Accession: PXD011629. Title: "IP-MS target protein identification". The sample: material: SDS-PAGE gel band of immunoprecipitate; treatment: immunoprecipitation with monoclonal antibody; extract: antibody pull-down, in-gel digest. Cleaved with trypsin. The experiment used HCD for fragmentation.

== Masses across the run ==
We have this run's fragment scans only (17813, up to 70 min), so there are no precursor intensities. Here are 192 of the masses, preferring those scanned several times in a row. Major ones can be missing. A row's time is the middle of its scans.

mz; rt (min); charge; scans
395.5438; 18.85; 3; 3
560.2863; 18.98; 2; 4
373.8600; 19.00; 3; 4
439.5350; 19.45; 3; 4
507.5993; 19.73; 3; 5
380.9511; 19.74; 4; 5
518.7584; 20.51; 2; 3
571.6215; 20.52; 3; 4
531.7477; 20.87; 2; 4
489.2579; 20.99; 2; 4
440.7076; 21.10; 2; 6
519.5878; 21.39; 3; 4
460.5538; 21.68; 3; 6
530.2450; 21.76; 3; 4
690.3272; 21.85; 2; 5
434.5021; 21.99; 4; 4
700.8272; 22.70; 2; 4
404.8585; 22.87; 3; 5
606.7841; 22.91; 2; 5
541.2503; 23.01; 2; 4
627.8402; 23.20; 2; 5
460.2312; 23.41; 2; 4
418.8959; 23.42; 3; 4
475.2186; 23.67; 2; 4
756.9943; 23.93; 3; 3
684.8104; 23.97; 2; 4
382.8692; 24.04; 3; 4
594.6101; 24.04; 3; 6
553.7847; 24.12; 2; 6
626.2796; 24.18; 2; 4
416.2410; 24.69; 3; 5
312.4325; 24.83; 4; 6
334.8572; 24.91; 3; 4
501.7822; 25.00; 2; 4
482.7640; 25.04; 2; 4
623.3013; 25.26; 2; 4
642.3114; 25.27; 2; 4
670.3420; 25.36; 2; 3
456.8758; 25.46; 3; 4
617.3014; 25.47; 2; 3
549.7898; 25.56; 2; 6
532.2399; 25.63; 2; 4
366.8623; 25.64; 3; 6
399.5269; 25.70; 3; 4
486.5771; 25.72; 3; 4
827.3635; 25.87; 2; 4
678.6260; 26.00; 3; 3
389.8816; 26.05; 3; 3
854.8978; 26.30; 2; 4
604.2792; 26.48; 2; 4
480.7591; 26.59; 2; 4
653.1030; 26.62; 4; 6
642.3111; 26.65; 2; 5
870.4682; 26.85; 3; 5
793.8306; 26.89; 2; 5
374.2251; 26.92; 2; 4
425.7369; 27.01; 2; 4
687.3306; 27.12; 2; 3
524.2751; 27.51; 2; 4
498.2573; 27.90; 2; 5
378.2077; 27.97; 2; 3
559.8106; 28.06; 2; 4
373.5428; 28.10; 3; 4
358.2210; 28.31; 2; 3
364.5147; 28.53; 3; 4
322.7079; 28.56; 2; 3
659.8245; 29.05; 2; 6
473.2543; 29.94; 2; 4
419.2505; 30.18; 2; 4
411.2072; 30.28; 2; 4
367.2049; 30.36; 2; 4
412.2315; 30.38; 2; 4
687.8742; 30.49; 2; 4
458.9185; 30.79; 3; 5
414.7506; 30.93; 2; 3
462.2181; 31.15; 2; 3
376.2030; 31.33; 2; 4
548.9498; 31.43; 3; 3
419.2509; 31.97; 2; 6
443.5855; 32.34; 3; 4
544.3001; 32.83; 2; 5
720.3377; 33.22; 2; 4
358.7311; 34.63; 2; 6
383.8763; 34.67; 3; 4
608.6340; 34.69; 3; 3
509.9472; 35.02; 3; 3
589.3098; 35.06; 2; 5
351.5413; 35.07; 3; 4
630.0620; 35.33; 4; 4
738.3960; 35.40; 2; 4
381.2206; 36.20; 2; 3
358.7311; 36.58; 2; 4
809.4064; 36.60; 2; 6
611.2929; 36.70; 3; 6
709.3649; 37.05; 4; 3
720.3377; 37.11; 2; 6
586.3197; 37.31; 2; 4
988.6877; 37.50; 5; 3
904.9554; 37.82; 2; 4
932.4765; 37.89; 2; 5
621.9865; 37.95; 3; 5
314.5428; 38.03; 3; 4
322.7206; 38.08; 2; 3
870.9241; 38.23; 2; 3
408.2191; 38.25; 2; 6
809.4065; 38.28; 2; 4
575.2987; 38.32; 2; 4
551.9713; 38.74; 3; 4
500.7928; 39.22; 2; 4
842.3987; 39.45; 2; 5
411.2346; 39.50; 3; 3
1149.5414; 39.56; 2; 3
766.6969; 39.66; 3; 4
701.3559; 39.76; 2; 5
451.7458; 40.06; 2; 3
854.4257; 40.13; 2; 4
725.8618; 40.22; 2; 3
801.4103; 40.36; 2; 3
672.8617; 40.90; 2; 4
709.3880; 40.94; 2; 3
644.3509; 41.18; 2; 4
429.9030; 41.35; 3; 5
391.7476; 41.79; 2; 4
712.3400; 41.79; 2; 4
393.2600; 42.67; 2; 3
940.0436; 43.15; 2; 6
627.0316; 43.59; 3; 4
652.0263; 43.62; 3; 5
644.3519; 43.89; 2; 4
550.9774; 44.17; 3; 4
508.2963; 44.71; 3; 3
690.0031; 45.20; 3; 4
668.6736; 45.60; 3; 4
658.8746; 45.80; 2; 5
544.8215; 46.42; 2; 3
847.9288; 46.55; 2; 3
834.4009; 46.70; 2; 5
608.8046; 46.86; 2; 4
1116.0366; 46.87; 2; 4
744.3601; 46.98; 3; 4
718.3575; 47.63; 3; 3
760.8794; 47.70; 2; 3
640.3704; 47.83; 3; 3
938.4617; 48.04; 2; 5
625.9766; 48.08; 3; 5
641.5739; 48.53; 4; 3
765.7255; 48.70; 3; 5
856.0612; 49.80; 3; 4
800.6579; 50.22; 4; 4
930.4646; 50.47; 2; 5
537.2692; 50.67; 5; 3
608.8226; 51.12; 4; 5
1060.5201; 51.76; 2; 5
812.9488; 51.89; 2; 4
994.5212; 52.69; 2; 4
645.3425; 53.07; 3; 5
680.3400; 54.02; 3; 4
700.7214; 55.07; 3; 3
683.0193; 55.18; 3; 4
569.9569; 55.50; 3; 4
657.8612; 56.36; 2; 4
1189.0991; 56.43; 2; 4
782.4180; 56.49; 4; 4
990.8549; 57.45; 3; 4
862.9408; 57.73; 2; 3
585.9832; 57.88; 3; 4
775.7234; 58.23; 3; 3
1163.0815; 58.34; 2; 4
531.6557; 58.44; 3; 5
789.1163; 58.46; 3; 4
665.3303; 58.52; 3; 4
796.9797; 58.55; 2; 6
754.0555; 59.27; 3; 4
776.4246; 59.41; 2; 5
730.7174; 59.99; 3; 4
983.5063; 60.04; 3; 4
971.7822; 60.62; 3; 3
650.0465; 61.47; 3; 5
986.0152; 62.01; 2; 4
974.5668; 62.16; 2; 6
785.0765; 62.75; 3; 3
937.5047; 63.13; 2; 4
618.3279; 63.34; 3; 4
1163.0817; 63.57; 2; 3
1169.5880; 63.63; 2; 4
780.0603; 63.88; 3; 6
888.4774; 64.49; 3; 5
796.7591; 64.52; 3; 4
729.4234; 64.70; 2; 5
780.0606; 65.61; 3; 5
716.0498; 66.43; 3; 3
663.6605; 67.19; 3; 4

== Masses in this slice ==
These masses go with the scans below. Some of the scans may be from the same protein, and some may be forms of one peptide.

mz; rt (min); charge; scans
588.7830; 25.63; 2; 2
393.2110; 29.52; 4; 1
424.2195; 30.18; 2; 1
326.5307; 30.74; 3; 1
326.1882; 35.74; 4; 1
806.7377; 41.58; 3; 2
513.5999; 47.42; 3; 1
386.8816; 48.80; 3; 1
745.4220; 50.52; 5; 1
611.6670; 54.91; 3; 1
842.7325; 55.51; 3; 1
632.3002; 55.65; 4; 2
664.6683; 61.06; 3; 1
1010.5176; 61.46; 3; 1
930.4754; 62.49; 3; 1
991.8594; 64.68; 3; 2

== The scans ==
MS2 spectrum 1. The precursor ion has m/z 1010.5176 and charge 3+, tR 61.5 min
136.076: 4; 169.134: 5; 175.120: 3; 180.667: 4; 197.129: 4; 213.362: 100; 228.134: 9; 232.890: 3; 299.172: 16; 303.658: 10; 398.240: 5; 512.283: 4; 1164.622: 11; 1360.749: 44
Peak labels:
int VP-28 169.13
y1 175.12
int VP 197.13
b2 228.13
b3 299.17
b4 398.24
b5 512.28
y10 1164.62
y12 1360.75
Interpretation: NLAVNPQGGNTGM[+15.9949]VGGSVPVFDEIILSTAR
Reliability: tentative, 60%
Protein: D-2-hydroxyglutarate dehydrogenase, mitochondrial (D2HGDH, Q8N465, Homo sapiens), if the peptide is right

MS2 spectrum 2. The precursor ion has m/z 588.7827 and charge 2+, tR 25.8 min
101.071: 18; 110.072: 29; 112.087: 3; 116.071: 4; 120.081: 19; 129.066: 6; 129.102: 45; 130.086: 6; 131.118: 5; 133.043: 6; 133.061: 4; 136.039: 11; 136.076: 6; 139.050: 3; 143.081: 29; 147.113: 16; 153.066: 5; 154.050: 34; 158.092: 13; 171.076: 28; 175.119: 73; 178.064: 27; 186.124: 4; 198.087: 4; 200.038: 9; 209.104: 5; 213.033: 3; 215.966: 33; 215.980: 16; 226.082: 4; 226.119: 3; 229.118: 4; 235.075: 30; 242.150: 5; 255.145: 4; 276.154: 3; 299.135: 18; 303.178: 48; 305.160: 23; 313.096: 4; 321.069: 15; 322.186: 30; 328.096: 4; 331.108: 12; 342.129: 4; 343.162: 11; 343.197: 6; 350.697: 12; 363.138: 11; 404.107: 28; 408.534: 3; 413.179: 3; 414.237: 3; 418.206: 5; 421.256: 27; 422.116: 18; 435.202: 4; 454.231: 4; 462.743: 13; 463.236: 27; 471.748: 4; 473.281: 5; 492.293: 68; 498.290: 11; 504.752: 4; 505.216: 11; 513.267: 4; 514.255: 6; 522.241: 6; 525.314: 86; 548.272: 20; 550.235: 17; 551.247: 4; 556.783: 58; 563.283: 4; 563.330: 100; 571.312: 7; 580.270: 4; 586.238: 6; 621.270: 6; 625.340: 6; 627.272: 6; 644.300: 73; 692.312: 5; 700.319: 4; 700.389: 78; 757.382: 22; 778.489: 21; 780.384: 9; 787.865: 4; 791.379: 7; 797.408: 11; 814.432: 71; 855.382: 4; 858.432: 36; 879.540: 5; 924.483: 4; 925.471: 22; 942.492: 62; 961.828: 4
Peak labels:
imm Q 101.07
imm H 110.07
imm R-17 112.09
imm F 120.08
int AA 143.08
y1-17 158.09
b2-64 171.08
y1 175.12
int HA 209.10
b2 235.08
int AAV 242.15
b3-64 299.14
y2-17 305.16
y2 322.19
y6^2 350.70
b4-64 413.18
y3 421.26
y8-17^2 463.24
y8^2 471.75
y4 492.29
b5-64 550.24
precursor-64^2 556.78
y5 563.33
precursor-17^2 580.27
b6-64 621.27
b7-64 692.31
y6 700.39
b8-64 791.38
y7-17 797.41
y7 814.43
b8 855.38
y8-17 925.47
y8 942.49
Interpretation: SM[+15.9949]QNHAAVFR
Reliability: confident, 99%
Protein: Succinate dehydrogenase [ubiquinone] flavoprotein subunit, mitochondrial (SDHA, P31040, Homo sapiens)

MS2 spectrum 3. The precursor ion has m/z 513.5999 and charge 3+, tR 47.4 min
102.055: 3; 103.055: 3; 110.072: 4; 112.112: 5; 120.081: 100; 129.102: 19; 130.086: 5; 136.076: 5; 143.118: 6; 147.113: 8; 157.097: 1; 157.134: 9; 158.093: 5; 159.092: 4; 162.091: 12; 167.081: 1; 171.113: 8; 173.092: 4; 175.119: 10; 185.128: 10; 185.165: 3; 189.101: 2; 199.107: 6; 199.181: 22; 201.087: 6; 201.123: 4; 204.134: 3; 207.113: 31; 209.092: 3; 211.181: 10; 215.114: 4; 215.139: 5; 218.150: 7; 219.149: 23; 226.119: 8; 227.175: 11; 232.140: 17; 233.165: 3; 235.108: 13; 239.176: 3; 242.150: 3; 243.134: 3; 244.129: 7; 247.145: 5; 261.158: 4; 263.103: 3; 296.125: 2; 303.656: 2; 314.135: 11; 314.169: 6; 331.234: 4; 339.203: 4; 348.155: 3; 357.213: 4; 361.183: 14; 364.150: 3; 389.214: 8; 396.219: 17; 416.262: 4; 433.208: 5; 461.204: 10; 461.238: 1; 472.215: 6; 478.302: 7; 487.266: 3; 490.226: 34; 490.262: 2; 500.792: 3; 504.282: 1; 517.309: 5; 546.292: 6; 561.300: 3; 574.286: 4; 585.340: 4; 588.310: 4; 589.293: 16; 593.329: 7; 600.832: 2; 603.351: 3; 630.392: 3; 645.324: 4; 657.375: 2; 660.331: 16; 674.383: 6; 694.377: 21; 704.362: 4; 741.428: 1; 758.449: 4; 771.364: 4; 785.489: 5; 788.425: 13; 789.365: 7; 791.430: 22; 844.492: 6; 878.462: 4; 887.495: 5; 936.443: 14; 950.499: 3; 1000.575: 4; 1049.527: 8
Peak labels:
imm E 102.06
imm F 120.08
y1-17 158.09
y1 175.12
y2-17 215.11
a2 219.15
y2 232.14
b2 247.15
int FEA 348.16
int DKL 357.21
y3 361.18
int LFEA 461.24
y4-18 472.22
y4 490.23
b4 490.26
int DKLF 504.28
b5-18 585.34
y5 589.29
b5 603.35
b11-18^2 645.32
y6 660.33
y7-18 771.36
y8 936.44
b8 950.50
y9 1049.53
Interpretation: FVDKLFEAVEEGR
Reliability: confident, 99%
Protein: U4/U6 small nuclear ribonucleoprotein Prp3 (PRPF3, O43395, Homo sapiens)
Probably mixed in: ILLAELEQLKGQGK [z=3] - y1 147.11, y2 204.13, b2 227.18, y4 389.21, y5 517.31, y6 630.39, y7 758.45, y8 887.50, y9 1000.58

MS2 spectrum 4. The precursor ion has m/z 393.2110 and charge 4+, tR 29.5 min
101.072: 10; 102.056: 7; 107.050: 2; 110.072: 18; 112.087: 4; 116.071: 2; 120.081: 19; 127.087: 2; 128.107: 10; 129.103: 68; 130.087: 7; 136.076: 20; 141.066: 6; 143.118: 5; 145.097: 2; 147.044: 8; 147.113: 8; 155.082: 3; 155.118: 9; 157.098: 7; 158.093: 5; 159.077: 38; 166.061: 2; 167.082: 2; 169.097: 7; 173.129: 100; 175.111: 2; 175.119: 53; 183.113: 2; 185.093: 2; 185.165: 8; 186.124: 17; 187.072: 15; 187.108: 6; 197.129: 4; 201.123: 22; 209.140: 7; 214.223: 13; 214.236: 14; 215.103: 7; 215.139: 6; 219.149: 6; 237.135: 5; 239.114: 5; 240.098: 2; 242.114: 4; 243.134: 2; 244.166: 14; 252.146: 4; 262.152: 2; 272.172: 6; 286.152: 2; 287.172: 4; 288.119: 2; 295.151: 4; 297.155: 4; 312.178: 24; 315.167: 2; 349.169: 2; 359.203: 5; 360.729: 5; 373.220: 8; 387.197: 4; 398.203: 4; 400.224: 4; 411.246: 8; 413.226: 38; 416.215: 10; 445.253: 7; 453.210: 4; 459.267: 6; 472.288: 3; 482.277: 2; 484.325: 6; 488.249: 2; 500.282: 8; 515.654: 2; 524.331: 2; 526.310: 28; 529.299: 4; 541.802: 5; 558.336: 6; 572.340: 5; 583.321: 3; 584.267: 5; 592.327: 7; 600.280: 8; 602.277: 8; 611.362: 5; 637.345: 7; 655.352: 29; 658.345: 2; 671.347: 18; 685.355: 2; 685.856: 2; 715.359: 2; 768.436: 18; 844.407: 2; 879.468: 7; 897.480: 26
Peak labels:
imm E 102.06
imm H 110.07
imm R-17 112.09
int TG-18 141.07
y1-17 158.09
int TG 159.08
a2 173.13
y1 175.12
b2-18 183.11
int GK 186.12
int DA 187.07
int VD-28 187.11
int LT-18 197.13
b2 201.12
int VD 215.10
int LT 215.14
int TH 239.11
int EI 243.13
int TGK 287.17
int DAT 288.12
y2-17 295.15
int GKE-18 297.16
y2 312.18
int GKE 315.17
y3 413.23
int TGKE 416.22
y4 526.31
y9^2 541.80
y10-18^2 583.32
y10^2 592.33
y5-18 637.35
y5 655.35
y12^2 685.36
y12^2 M+1 685.86
y6 768.44
y7-18 879.47
y7 897.48
Interpretation: TVDATGKEIELTHR
Reliability: confident, 99%
Protein: U4/U6 small nuclear ribonucleoprotein Prp3 (PRPF3, O43395, Homo sapiens)

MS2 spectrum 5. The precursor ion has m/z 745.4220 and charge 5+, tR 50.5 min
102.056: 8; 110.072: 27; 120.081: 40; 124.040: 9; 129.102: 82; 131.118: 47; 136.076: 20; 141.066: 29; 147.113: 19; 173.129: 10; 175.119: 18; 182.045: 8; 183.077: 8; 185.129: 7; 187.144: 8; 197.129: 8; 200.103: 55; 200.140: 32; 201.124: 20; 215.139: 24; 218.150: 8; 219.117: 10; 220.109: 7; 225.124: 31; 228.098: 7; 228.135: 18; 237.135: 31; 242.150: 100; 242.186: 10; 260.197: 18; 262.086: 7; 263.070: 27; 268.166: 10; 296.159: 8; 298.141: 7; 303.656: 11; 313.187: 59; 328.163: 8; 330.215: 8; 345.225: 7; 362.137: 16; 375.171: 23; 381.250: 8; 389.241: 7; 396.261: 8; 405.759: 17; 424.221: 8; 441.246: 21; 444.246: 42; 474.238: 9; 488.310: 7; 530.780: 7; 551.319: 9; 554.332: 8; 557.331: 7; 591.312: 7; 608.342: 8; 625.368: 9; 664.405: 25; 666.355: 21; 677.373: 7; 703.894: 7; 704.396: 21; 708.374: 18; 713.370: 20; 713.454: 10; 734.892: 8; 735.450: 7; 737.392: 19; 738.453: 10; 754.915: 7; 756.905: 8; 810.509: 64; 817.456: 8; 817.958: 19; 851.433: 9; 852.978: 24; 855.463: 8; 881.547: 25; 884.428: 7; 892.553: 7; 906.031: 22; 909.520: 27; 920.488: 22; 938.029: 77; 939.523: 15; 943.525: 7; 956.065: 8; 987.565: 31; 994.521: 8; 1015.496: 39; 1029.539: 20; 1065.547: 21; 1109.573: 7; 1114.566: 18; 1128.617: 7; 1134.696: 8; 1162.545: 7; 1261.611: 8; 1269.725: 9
Peak labels:
imm E 102.06
imm H 110.07
y1-18 129.10
y1 147.11
b2-17 225.12
b2 242.15
y2-18 242.19
y2 260.20
int PGL 268.17
b3-17 296.16
b3 313.19
int QAQ 328.16
int PGLI 381.25
y3 389.24
int LKPG 396.26
y7^2 405.76
b4-17 424.22
b4 441.25
y4 488.31
int PPKVE 551.32
b5 554.33
b6-17 608.34
b6 625.37
int PPKVEL 664.41
y13^2 703.89
y6 713.45
b7 738.45
y7 810.51
y15^2 817.46
y16^2 852.98
y8 881.55
y18-64^2 906.03
y17^2 909.52
y18^2 938.03
y19^2 987.57
y11-64 1134.70
y12 1269.73
Interpretation: IQAQLALKPGLIGNANM[+15.9949]VGLANLHAM[+15.9949]GIAPPKVELK
Reliability: confident, 99%
Protein: U4/U6 small nuclear ribonucleoprotein Prp3 (PRPF3, O43395, Homo sapiens)

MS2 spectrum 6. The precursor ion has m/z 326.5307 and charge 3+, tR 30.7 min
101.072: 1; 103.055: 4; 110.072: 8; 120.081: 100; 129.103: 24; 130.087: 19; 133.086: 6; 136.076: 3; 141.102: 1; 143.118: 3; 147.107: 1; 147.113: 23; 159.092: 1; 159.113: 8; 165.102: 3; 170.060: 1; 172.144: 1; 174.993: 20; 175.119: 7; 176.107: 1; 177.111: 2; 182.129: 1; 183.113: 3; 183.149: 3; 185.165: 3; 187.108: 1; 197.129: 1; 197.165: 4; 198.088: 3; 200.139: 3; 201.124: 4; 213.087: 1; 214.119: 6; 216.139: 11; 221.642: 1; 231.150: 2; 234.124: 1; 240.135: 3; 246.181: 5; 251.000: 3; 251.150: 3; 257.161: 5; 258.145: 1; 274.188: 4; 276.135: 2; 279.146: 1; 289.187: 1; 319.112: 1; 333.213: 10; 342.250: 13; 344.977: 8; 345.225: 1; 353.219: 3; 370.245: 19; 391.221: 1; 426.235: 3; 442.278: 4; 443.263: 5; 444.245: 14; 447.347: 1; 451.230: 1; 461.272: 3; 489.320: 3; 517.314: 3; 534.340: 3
Peak labels:
imm Q 101.07
imm F 120.08
y1-18 129.10
y1-17 130.09
y1 147.11
int SV-28 159.11
a2 172.14
b4-17^2 177.11
b2-18 182.13
b2-17 183.11
int SV 187.11
b2 200.14
b3-17 240.14
y2 246.18
b3 257.16
int FQ 276.14
y3 333.21
a4 342.25
b4-17 353.22
b4 370.25
y4-18 443.26
y4-17 444.25
y4 461.27
a5 489.32
b5 517.31
Interpretation: KAGIFQSVK
Reliability: confident, 99%
Protein: Cytochrome c oxidase subunit 6C (COX6C, P09669, Homo sapiens)

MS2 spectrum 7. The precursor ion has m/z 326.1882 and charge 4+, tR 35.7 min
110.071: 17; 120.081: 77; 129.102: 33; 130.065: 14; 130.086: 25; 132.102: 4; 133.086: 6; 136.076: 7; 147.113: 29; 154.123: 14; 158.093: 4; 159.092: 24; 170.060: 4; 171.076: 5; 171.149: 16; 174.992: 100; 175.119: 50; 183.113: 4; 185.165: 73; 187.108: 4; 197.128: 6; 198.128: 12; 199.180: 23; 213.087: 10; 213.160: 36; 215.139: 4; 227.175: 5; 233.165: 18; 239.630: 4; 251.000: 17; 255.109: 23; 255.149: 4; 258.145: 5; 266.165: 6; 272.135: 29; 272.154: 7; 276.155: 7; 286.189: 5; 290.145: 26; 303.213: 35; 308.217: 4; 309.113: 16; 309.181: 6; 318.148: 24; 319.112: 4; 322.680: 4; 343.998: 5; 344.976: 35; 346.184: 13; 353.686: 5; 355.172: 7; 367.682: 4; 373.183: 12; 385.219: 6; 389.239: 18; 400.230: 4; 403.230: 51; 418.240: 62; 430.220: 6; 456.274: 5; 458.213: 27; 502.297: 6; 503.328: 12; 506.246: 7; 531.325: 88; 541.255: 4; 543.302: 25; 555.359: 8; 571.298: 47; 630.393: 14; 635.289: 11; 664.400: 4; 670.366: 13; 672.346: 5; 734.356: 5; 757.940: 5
Peak labels:
y1-18 129.10
y1-17 130.09
y1 147.11
imm W 159.09
y4^2 266.17
y2-17 286.19
y2 303.21
b3-18 355.17
b3 373.18
int IDR 385.22
y3-18 400.23
y3 418.24
y7-18^2 456.27
int DRW 458.21
y4 531.33
b4-18 541.26
int DRWL 571.30
y5 630.39
b5 672.35
Interpretation: TDRWLVIDRK
Reliability: confident, 99%
Protein: Acyl-CoA 6-desaturase (FADS2, O95864, Homo sapiens)

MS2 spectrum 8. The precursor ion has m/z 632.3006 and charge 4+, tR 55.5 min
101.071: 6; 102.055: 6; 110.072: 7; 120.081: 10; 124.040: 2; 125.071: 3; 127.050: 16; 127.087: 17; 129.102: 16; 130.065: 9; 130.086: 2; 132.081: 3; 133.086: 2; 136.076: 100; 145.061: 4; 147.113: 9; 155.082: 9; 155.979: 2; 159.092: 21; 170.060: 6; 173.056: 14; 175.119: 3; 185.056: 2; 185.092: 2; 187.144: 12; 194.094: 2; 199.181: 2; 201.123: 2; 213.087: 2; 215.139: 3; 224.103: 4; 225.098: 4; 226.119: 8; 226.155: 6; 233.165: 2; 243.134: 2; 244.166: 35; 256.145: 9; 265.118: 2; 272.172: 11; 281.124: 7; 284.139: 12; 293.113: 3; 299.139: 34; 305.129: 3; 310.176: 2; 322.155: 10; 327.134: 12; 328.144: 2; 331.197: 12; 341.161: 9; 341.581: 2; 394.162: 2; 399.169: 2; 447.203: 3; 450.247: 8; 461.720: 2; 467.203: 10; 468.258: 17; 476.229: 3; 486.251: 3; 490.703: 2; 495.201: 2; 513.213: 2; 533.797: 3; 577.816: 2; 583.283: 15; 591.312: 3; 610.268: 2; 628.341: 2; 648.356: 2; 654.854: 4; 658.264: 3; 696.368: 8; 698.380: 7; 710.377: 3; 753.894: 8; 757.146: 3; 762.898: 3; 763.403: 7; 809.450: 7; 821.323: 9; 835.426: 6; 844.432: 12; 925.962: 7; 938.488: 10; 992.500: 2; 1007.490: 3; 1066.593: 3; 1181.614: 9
Peak labels:
imm E 102.06
imm H 110.07
int GP-28 127.09
y1-18 129.10
y1-17 130.09
imm Y 136.08
a2 145.06
y1 147.11
int GP 155.08
imm W 159.09
b2 173.06
int SP 185.09
int TI-28 187.14
int TI 215.14
int HS 225.10
y4-17^2 226.12
y2-18 226.16
int EL 243.13
y2 244.17
int PW-28 256.15
int YE-28 265.12
int PW 284.14
int YE 293.11
b4 327.13
y3 331.20
int GPW 341.16
int YET 394.16
int PWY 447.20
y4-18 450.25
y4 468.26
b5-18 495.20
b5 513.21
y9^2 533.80
y5 583.28
y10^2 591.31
int PWYY 610.27
b6-18 658.26
y6 696.37
y12^2 698.38
y13-18^2 753.89
y13^2 762.90
y7 809.45
b7-18 821.32
y14-18^2 835.43
y14^2 844.43
y15^2 925.96
y8 938.49
y16^2 1007.49
y9 1066.59
y10 1181.61
Interpretation: GDGPWYYYETIDKELIDHSPK
Reliability: confident, 99%
Protein: NADH dehydrogenase [ubiquinone] 1 beta subcomplex subunit 5, mitochondrial (NDUFB5, O43674, Homo sapiens)

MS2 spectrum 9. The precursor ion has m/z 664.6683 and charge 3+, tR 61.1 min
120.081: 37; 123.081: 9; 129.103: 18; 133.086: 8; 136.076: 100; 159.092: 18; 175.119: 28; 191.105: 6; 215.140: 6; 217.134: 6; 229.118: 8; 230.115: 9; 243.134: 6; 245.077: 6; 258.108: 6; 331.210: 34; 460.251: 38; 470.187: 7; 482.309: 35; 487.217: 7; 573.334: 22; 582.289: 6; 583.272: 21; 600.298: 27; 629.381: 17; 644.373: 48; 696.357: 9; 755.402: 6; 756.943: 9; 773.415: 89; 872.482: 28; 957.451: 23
Peak labels:
imm Y 136.08
y1 175.12
int LE-28 215.14
int VE 229.12
a2 230.12
int LE 243.13
int ED 245.08
b2 258.11
y3 331.21
y4 460.25
b4-17 470.19
b4 487.22
y5 573.33
b5-18 582.29
b5-17 583.27
b5 600.30
y6 644.37
b6-17 696.36
y7-18 755.40
y7 773.42
y8 872.48
b8 957.45
Interpretation: QETQLLEDYVEAIEGVR
Reliability: confident, 99%
Protein: Endoplasmic reticulum mannosyl-oligosaccharide 1,2-alpha-mannosidase (MAN1B1, Q9UKM7, Homo sapiens)

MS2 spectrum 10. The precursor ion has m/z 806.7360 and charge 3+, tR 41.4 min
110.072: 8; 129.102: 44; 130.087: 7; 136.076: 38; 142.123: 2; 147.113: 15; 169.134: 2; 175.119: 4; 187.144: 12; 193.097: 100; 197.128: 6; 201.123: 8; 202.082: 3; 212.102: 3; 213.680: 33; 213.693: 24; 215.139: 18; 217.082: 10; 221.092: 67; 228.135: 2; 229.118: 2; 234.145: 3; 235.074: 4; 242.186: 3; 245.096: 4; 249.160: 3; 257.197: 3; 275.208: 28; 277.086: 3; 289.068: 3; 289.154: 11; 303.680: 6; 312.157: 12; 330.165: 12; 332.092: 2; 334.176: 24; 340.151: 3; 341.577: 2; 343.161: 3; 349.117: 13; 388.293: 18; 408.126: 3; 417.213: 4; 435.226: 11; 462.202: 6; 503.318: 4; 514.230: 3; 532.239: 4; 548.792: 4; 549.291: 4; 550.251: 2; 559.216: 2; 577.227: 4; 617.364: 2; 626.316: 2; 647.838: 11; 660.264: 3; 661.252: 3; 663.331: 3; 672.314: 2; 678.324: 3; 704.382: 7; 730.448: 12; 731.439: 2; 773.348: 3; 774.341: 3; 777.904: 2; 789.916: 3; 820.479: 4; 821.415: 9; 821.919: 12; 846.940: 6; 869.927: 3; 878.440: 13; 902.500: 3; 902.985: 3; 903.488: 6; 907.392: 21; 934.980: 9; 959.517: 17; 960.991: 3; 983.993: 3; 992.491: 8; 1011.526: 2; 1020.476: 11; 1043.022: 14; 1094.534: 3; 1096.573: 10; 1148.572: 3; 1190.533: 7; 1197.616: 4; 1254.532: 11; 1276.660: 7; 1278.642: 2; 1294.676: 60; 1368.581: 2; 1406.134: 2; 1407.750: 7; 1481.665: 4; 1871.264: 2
Peak labels:
imm H 110.07
y1-18 129.10
y1-17 130.09
imm Y 136.08
y1 147.11
int LT-28 187.14
a2 193.10
int LT-18 197.13
int DL-28 201.12
int NS 202.08
int LT 215.14
int TD 217.08
b2 221.09
int LN 228.14
int DL 229.12
int SM[+15.9949] 235.07
int IK 242.19
y2-18 257.20
y2 275.21
int LTD-18 312.16
int LTD 330.17
b3 334.18
int DLN 343.16
int NSM[+15.9949] 349.12
y3 388.29
b4-18 417.21
b4 435.23
int LNSM[+15.9949] 462.20
y4 503.32
b5-18 532.24
y10^2 548.79
y10^2 M+1 549.29
b5 550.25
y5 617.36
y12^2 647.84
b6 663.33
y13^2 704.38
y6 730.45
y14^2 777.90
y15^2 821.42
y15^2 M+1 821.92
y16-17^2 869.93
y16^2 878.44
y8 902.50
y17-64^2 902.99
y17^2 934.98
y9 959.52
y18^2 992.49
y19^2 1043.02
y10 1096.57
y11 1197.62
y12-18 1276.66
y12 1294.68
y13 1407.75
Interpretation: GYLTDLNSM[+15.9949]IPTHGGDINDIKK
Reliability: confident, 99%
Protein: Pre-mRNA-processing factor 6 (PRPF6, O94906, Homo sapiens)

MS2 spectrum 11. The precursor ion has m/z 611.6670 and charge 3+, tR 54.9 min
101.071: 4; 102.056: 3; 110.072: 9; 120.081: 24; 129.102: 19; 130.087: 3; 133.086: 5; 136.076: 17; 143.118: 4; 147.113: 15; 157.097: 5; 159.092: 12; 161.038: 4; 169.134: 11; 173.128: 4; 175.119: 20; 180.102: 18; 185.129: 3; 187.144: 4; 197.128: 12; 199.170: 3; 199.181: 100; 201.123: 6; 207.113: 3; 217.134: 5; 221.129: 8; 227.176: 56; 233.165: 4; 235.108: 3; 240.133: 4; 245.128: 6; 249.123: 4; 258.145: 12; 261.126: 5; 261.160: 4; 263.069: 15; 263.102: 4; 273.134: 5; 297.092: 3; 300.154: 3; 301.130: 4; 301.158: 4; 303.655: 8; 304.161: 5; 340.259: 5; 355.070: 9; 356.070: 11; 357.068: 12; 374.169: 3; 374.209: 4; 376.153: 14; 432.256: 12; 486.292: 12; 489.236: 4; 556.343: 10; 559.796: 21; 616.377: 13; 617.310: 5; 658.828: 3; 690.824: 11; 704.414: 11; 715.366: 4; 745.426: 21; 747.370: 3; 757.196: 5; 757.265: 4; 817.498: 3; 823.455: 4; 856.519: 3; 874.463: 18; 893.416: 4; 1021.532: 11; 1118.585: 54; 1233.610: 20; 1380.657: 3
Peak labels:
imm E 102.06
imm F 120.08
y1 175.12
int AL 185.13
a2 199.18
int PF-28 217.13
b2 227.18
int KE-18 240.13
int PF 245.13
int KE 258.15
int LM[+15.9949] 261.13
int M[+15.9949]D 263.07
y2 304.16
b3 340.26
int PFE 374.17
int ILM[+15.9949] 374.21
int LM[+15.9949]D 376.15
y3 432.26
int ILM[+15.9949]D 489.24
y9^2 559.80
y5 616.38
y10^2 617.31
y11-64^2 658.83
y11^2 690.82
y12-64^2 715.37
y6 745.43
y12^2 747.37
y7 874.46
y8 1021.53
y9 1118.59
y10 1233.61
y11 1380.66
Interpretation: LIILM[+15.9949]DPFEEALKER
Reliability: confident, 99%
Protein: Long-chain-fatty-acid--CoA ligase 6 (ACSL6, Q9UKU0, Homo sapiens)

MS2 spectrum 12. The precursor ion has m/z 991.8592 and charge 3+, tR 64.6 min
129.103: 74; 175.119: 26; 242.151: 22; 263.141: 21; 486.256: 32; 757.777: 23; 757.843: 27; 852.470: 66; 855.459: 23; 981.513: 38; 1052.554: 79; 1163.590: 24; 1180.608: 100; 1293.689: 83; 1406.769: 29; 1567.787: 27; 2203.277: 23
Peak labels:
y1 175.12
int QL 242.15
b4 486.26
y7 852.47
b7 855.46
y8 981.51
y9 1052.55
y10-17 1163.59
y10 1180.61
y11 1293.69
y12 1406.77
b14 1567.79
Interpretation: KLEDQLQGGQLEEVILQAEHELNLAR
Reliability: fairly confident, 90%
Protein: NADH dehydrogenase [ubiquinone] 1 alpha subcomplex subunit 5 (NDUFA5, Q16718, Homo sapiens)

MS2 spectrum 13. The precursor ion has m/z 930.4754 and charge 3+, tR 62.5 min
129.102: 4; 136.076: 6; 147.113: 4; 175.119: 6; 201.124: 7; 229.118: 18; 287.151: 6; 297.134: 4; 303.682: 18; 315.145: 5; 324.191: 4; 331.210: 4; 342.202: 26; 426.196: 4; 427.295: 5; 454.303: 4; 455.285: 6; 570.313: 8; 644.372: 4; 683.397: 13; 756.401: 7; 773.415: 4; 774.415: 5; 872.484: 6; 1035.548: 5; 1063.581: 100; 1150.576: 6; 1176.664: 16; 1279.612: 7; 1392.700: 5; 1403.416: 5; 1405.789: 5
Relative to scan 9, the neutral mass is about 797.42 Da heavier. The peaks in common include scan 9's y1, y3, y6, y7 and y8.
Peak labels:
imm Y 136.08
y1 175.12
a2 287.15
b2-18 297.13
b2 315.15
y3 331.21
y6 644.37
y7 773.42
y8 872.48
y9 1035.55
y10 1150.58
y11 1279.61
y12 1392.70
Interpretation: QWIQGGKQETQLLEDYVEAIEGVR
Reliability: fairly confident, 90%
Protein: Endoplasmic reticulum mannosyl-oligosaccharide 1,2-alpha-mannosidase (MAN1B1, Q9UKM7, Homo sapiens)
Probably mixed in: EVILDLIPYESIVVTR [z=2] - b2 229.12, b3 342.20, b4 455.29, b5 570.31, b6 683.40, y9 1063.58, y10 1176.66

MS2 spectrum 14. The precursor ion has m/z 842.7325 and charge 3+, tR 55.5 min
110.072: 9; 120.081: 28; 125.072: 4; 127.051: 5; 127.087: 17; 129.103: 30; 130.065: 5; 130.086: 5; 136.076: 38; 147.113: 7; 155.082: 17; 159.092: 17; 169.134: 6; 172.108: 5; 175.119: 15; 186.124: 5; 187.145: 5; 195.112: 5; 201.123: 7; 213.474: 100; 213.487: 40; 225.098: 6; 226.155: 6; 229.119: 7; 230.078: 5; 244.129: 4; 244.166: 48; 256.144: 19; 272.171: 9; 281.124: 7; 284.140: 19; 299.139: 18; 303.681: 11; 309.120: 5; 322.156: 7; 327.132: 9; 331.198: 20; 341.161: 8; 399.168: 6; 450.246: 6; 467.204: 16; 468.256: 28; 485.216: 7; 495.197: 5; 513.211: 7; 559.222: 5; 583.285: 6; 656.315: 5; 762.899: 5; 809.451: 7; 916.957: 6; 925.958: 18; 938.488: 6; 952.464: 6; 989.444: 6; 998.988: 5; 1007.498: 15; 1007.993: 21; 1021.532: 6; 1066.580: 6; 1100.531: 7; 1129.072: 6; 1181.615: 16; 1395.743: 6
The same neutral mass as scan 8, in a different charge state and at about the same time. The peaks in common include that scan's y5, y7, y8, y9, y10, y13^2, y15^2 and y16^2.
Peak labels:
imm H 110.07
y1-18 129.10
y1-17 130.09
imm Y 136.08
y1 147.11
imm W 159.09
y2-18 226.16
b3 230.08
y2 244.17
b4-18 309.12
b4 327.13
y3 331.20
int GPW 341.16
y4-18 450.25
y4 468.26
a5 485.22
b5-18 495.20
b5 513.21
y5 583.29
y13^2 762.90
y7 809.45
y15-18^2 916.96
y15^2 925.96
y8 938.49
y16-17^2 998.99
y16^2 1007.50
y16^2 M+1 1007.99
y9 1066.58
y17^2 1100.53
y10 1181.62
y12 1395.74
Interpretation: GDGPWYYYETIDKELIDHSPK
Reliability: confident, 99%
Protein: NADH dehydrogenase [ubiquinone] 1 beta subcomplex subunit 5, mitochondrial (NDUFB5, O43674, Homo sapiens)

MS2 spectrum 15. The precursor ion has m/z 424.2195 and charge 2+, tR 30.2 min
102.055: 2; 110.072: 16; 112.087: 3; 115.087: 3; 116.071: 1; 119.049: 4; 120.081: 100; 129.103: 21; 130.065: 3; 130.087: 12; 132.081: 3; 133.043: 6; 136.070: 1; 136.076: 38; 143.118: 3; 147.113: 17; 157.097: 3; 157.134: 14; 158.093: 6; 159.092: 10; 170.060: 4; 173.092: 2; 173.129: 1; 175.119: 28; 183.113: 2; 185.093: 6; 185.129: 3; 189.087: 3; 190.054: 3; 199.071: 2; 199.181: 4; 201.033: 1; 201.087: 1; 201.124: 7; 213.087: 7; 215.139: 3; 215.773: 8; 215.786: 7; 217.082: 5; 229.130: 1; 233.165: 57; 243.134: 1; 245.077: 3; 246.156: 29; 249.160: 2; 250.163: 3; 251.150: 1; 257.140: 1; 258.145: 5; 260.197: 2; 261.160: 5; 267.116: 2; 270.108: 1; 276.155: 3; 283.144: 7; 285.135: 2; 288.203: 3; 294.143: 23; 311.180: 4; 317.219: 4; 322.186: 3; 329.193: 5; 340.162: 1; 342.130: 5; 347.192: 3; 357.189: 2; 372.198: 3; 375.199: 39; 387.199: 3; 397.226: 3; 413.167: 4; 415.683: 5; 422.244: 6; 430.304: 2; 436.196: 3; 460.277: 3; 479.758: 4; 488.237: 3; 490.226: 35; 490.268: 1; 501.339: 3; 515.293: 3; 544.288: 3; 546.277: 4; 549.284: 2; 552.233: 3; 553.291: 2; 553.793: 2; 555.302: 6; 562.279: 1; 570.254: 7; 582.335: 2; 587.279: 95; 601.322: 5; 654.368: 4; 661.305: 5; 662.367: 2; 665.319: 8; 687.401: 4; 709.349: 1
Peak labels:
imm E 102.06
imm R-17 112.09
imm F 120.08
y1-17 158.09
int EA-28 173.09
y1 175.12
int PD-28 185.09
int EA 201.09
int PD 213.09
int DE-28 217.08
y2-17 229.13
a2 233.17
int DE 245.08
y2 246.16
b2 261.16
y5-18^2 285.14
y5^2 294.14
int PDE 342.13
y3-18 357.19
y3 375.20
int PDEA 413.17
y4 490.23
y5-17 570.25
y5 587.28
Interpretation: FLPDEAR
Reliability: leaning, 80%

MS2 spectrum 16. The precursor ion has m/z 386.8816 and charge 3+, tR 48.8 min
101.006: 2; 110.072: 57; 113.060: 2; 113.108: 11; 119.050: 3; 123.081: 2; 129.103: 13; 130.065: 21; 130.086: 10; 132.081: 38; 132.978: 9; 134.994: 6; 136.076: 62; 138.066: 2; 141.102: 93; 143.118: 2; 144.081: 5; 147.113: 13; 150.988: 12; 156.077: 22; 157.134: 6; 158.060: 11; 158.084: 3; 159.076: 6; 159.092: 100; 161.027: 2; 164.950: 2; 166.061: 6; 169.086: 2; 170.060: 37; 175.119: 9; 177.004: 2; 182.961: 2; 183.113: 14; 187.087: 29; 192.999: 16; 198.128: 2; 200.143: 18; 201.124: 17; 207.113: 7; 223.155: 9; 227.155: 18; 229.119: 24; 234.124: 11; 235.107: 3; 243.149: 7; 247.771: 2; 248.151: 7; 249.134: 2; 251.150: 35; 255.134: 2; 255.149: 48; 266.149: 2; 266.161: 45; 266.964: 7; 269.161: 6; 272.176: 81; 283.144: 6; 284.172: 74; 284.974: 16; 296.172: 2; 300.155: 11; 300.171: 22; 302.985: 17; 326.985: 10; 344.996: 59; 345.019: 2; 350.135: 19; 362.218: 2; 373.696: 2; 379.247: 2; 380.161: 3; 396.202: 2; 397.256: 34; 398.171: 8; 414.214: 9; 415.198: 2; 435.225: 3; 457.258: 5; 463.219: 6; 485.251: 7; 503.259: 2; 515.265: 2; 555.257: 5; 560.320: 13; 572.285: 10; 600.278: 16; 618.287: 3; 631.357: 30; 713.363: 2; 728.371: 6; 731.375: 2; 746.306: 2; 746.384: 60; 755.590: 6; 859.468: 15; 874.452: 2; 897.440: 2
Peak labels:
imm H 110.07
y1-18 129.10
y1-17 130.09
imm Y 136.08
y1 147.11
imm W 159.09
y2-18 266.16
a2 272.18
y2 284.17
int LDA 300.16
b2 300.17
int DAY 350.14
y6^2 373.70
y3-18 379.25
y3 397.26
int YLH 414.21
int WLD 415.20
int LDAY 463.22
int AYLH 485.25
y4 560.32
y5 631.36
y6-18 728.37
y6 746.38
y7 859.47
Interpretation: LWLDAYLHK
Reliability: fairly confident, 95%
Protein: Acyl-CoA 6-desaturase (FADS2, O95864, Homo sapiens)

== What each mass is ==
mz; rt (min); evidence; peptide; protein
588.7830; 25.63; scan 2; SM[+15.9949]QNHAAVFR; SDHA
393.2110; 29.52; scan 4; TVDATGKEIELTHR; PRPF3
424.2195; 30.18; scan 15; FLPDEAR (uncertain); -
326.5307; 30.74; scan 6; KAGIFQSVK; COX6C
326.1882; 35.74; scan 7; TDRWLVIDRK; FADS2
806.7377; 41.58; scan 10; GYLTDLNSM[+15.9949]IPTHGGDINDIKK; PRPF6
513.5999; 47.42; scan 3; FVDKLFEAVEEGR; PRPF3
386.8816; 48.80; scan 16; LWLDAYLHK; FADS2
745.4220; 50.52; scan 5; IQAQLALKPGLIGNANM[+15.9949]VGLANLHAM[+15.9949]GIAPPKVELK; PRPF3
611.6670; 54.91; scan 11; LIILM[+15.9949]DPFEEALKER; ACSL6
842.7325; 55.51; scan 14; GDGPWYYYETIDKELIDHSPK; NDUFB5
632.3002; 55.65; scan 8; GDGPWYYYETIDKELIDHSPK; NDUFB5
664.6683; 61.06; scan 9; QETQLLEDYVEAIEGVR; MAN1B1
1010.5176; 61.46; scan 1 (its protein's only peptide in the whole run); NLAVNPQGGNTGM[+15.9949]VGGSVPVFDEIILSTAR (uncertain); D2HGDH, if the peptide is right (rests on one peptide)
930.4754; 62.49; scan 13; QWIQGGKQETQLLEDYVEAIEGVR; MAN1B1
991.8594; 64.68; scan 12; KLEDQLQGGQLEEVILQAEHELNLAR; NDUFA5

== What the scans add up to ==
- Scans 3, 4 and 5: 3 peptides of U4/U6 small nuclear ribonucleoprotein Prp3 (PRPF3, O43395, Homo sapiens). These scans cover residues 62-74, 213-248 and 264-277 of its 683 residues.
- Scans 7 and 16: 2 peptides of Acyl-CoA 6-desaturase (FADS2, O95864, Homo sapiens). These scans cover residues 33-42 and 436-444 of its 444 residues.
- Scans 9 and 13: 2 peptides of Endoplasmic reticulum mannosyl-oligosaccharide 1,2-alpha-mannosidase (MAN1B1, Q9UKM7, Homo sapiens). These scans cover residues 472-495 of its 699 residues.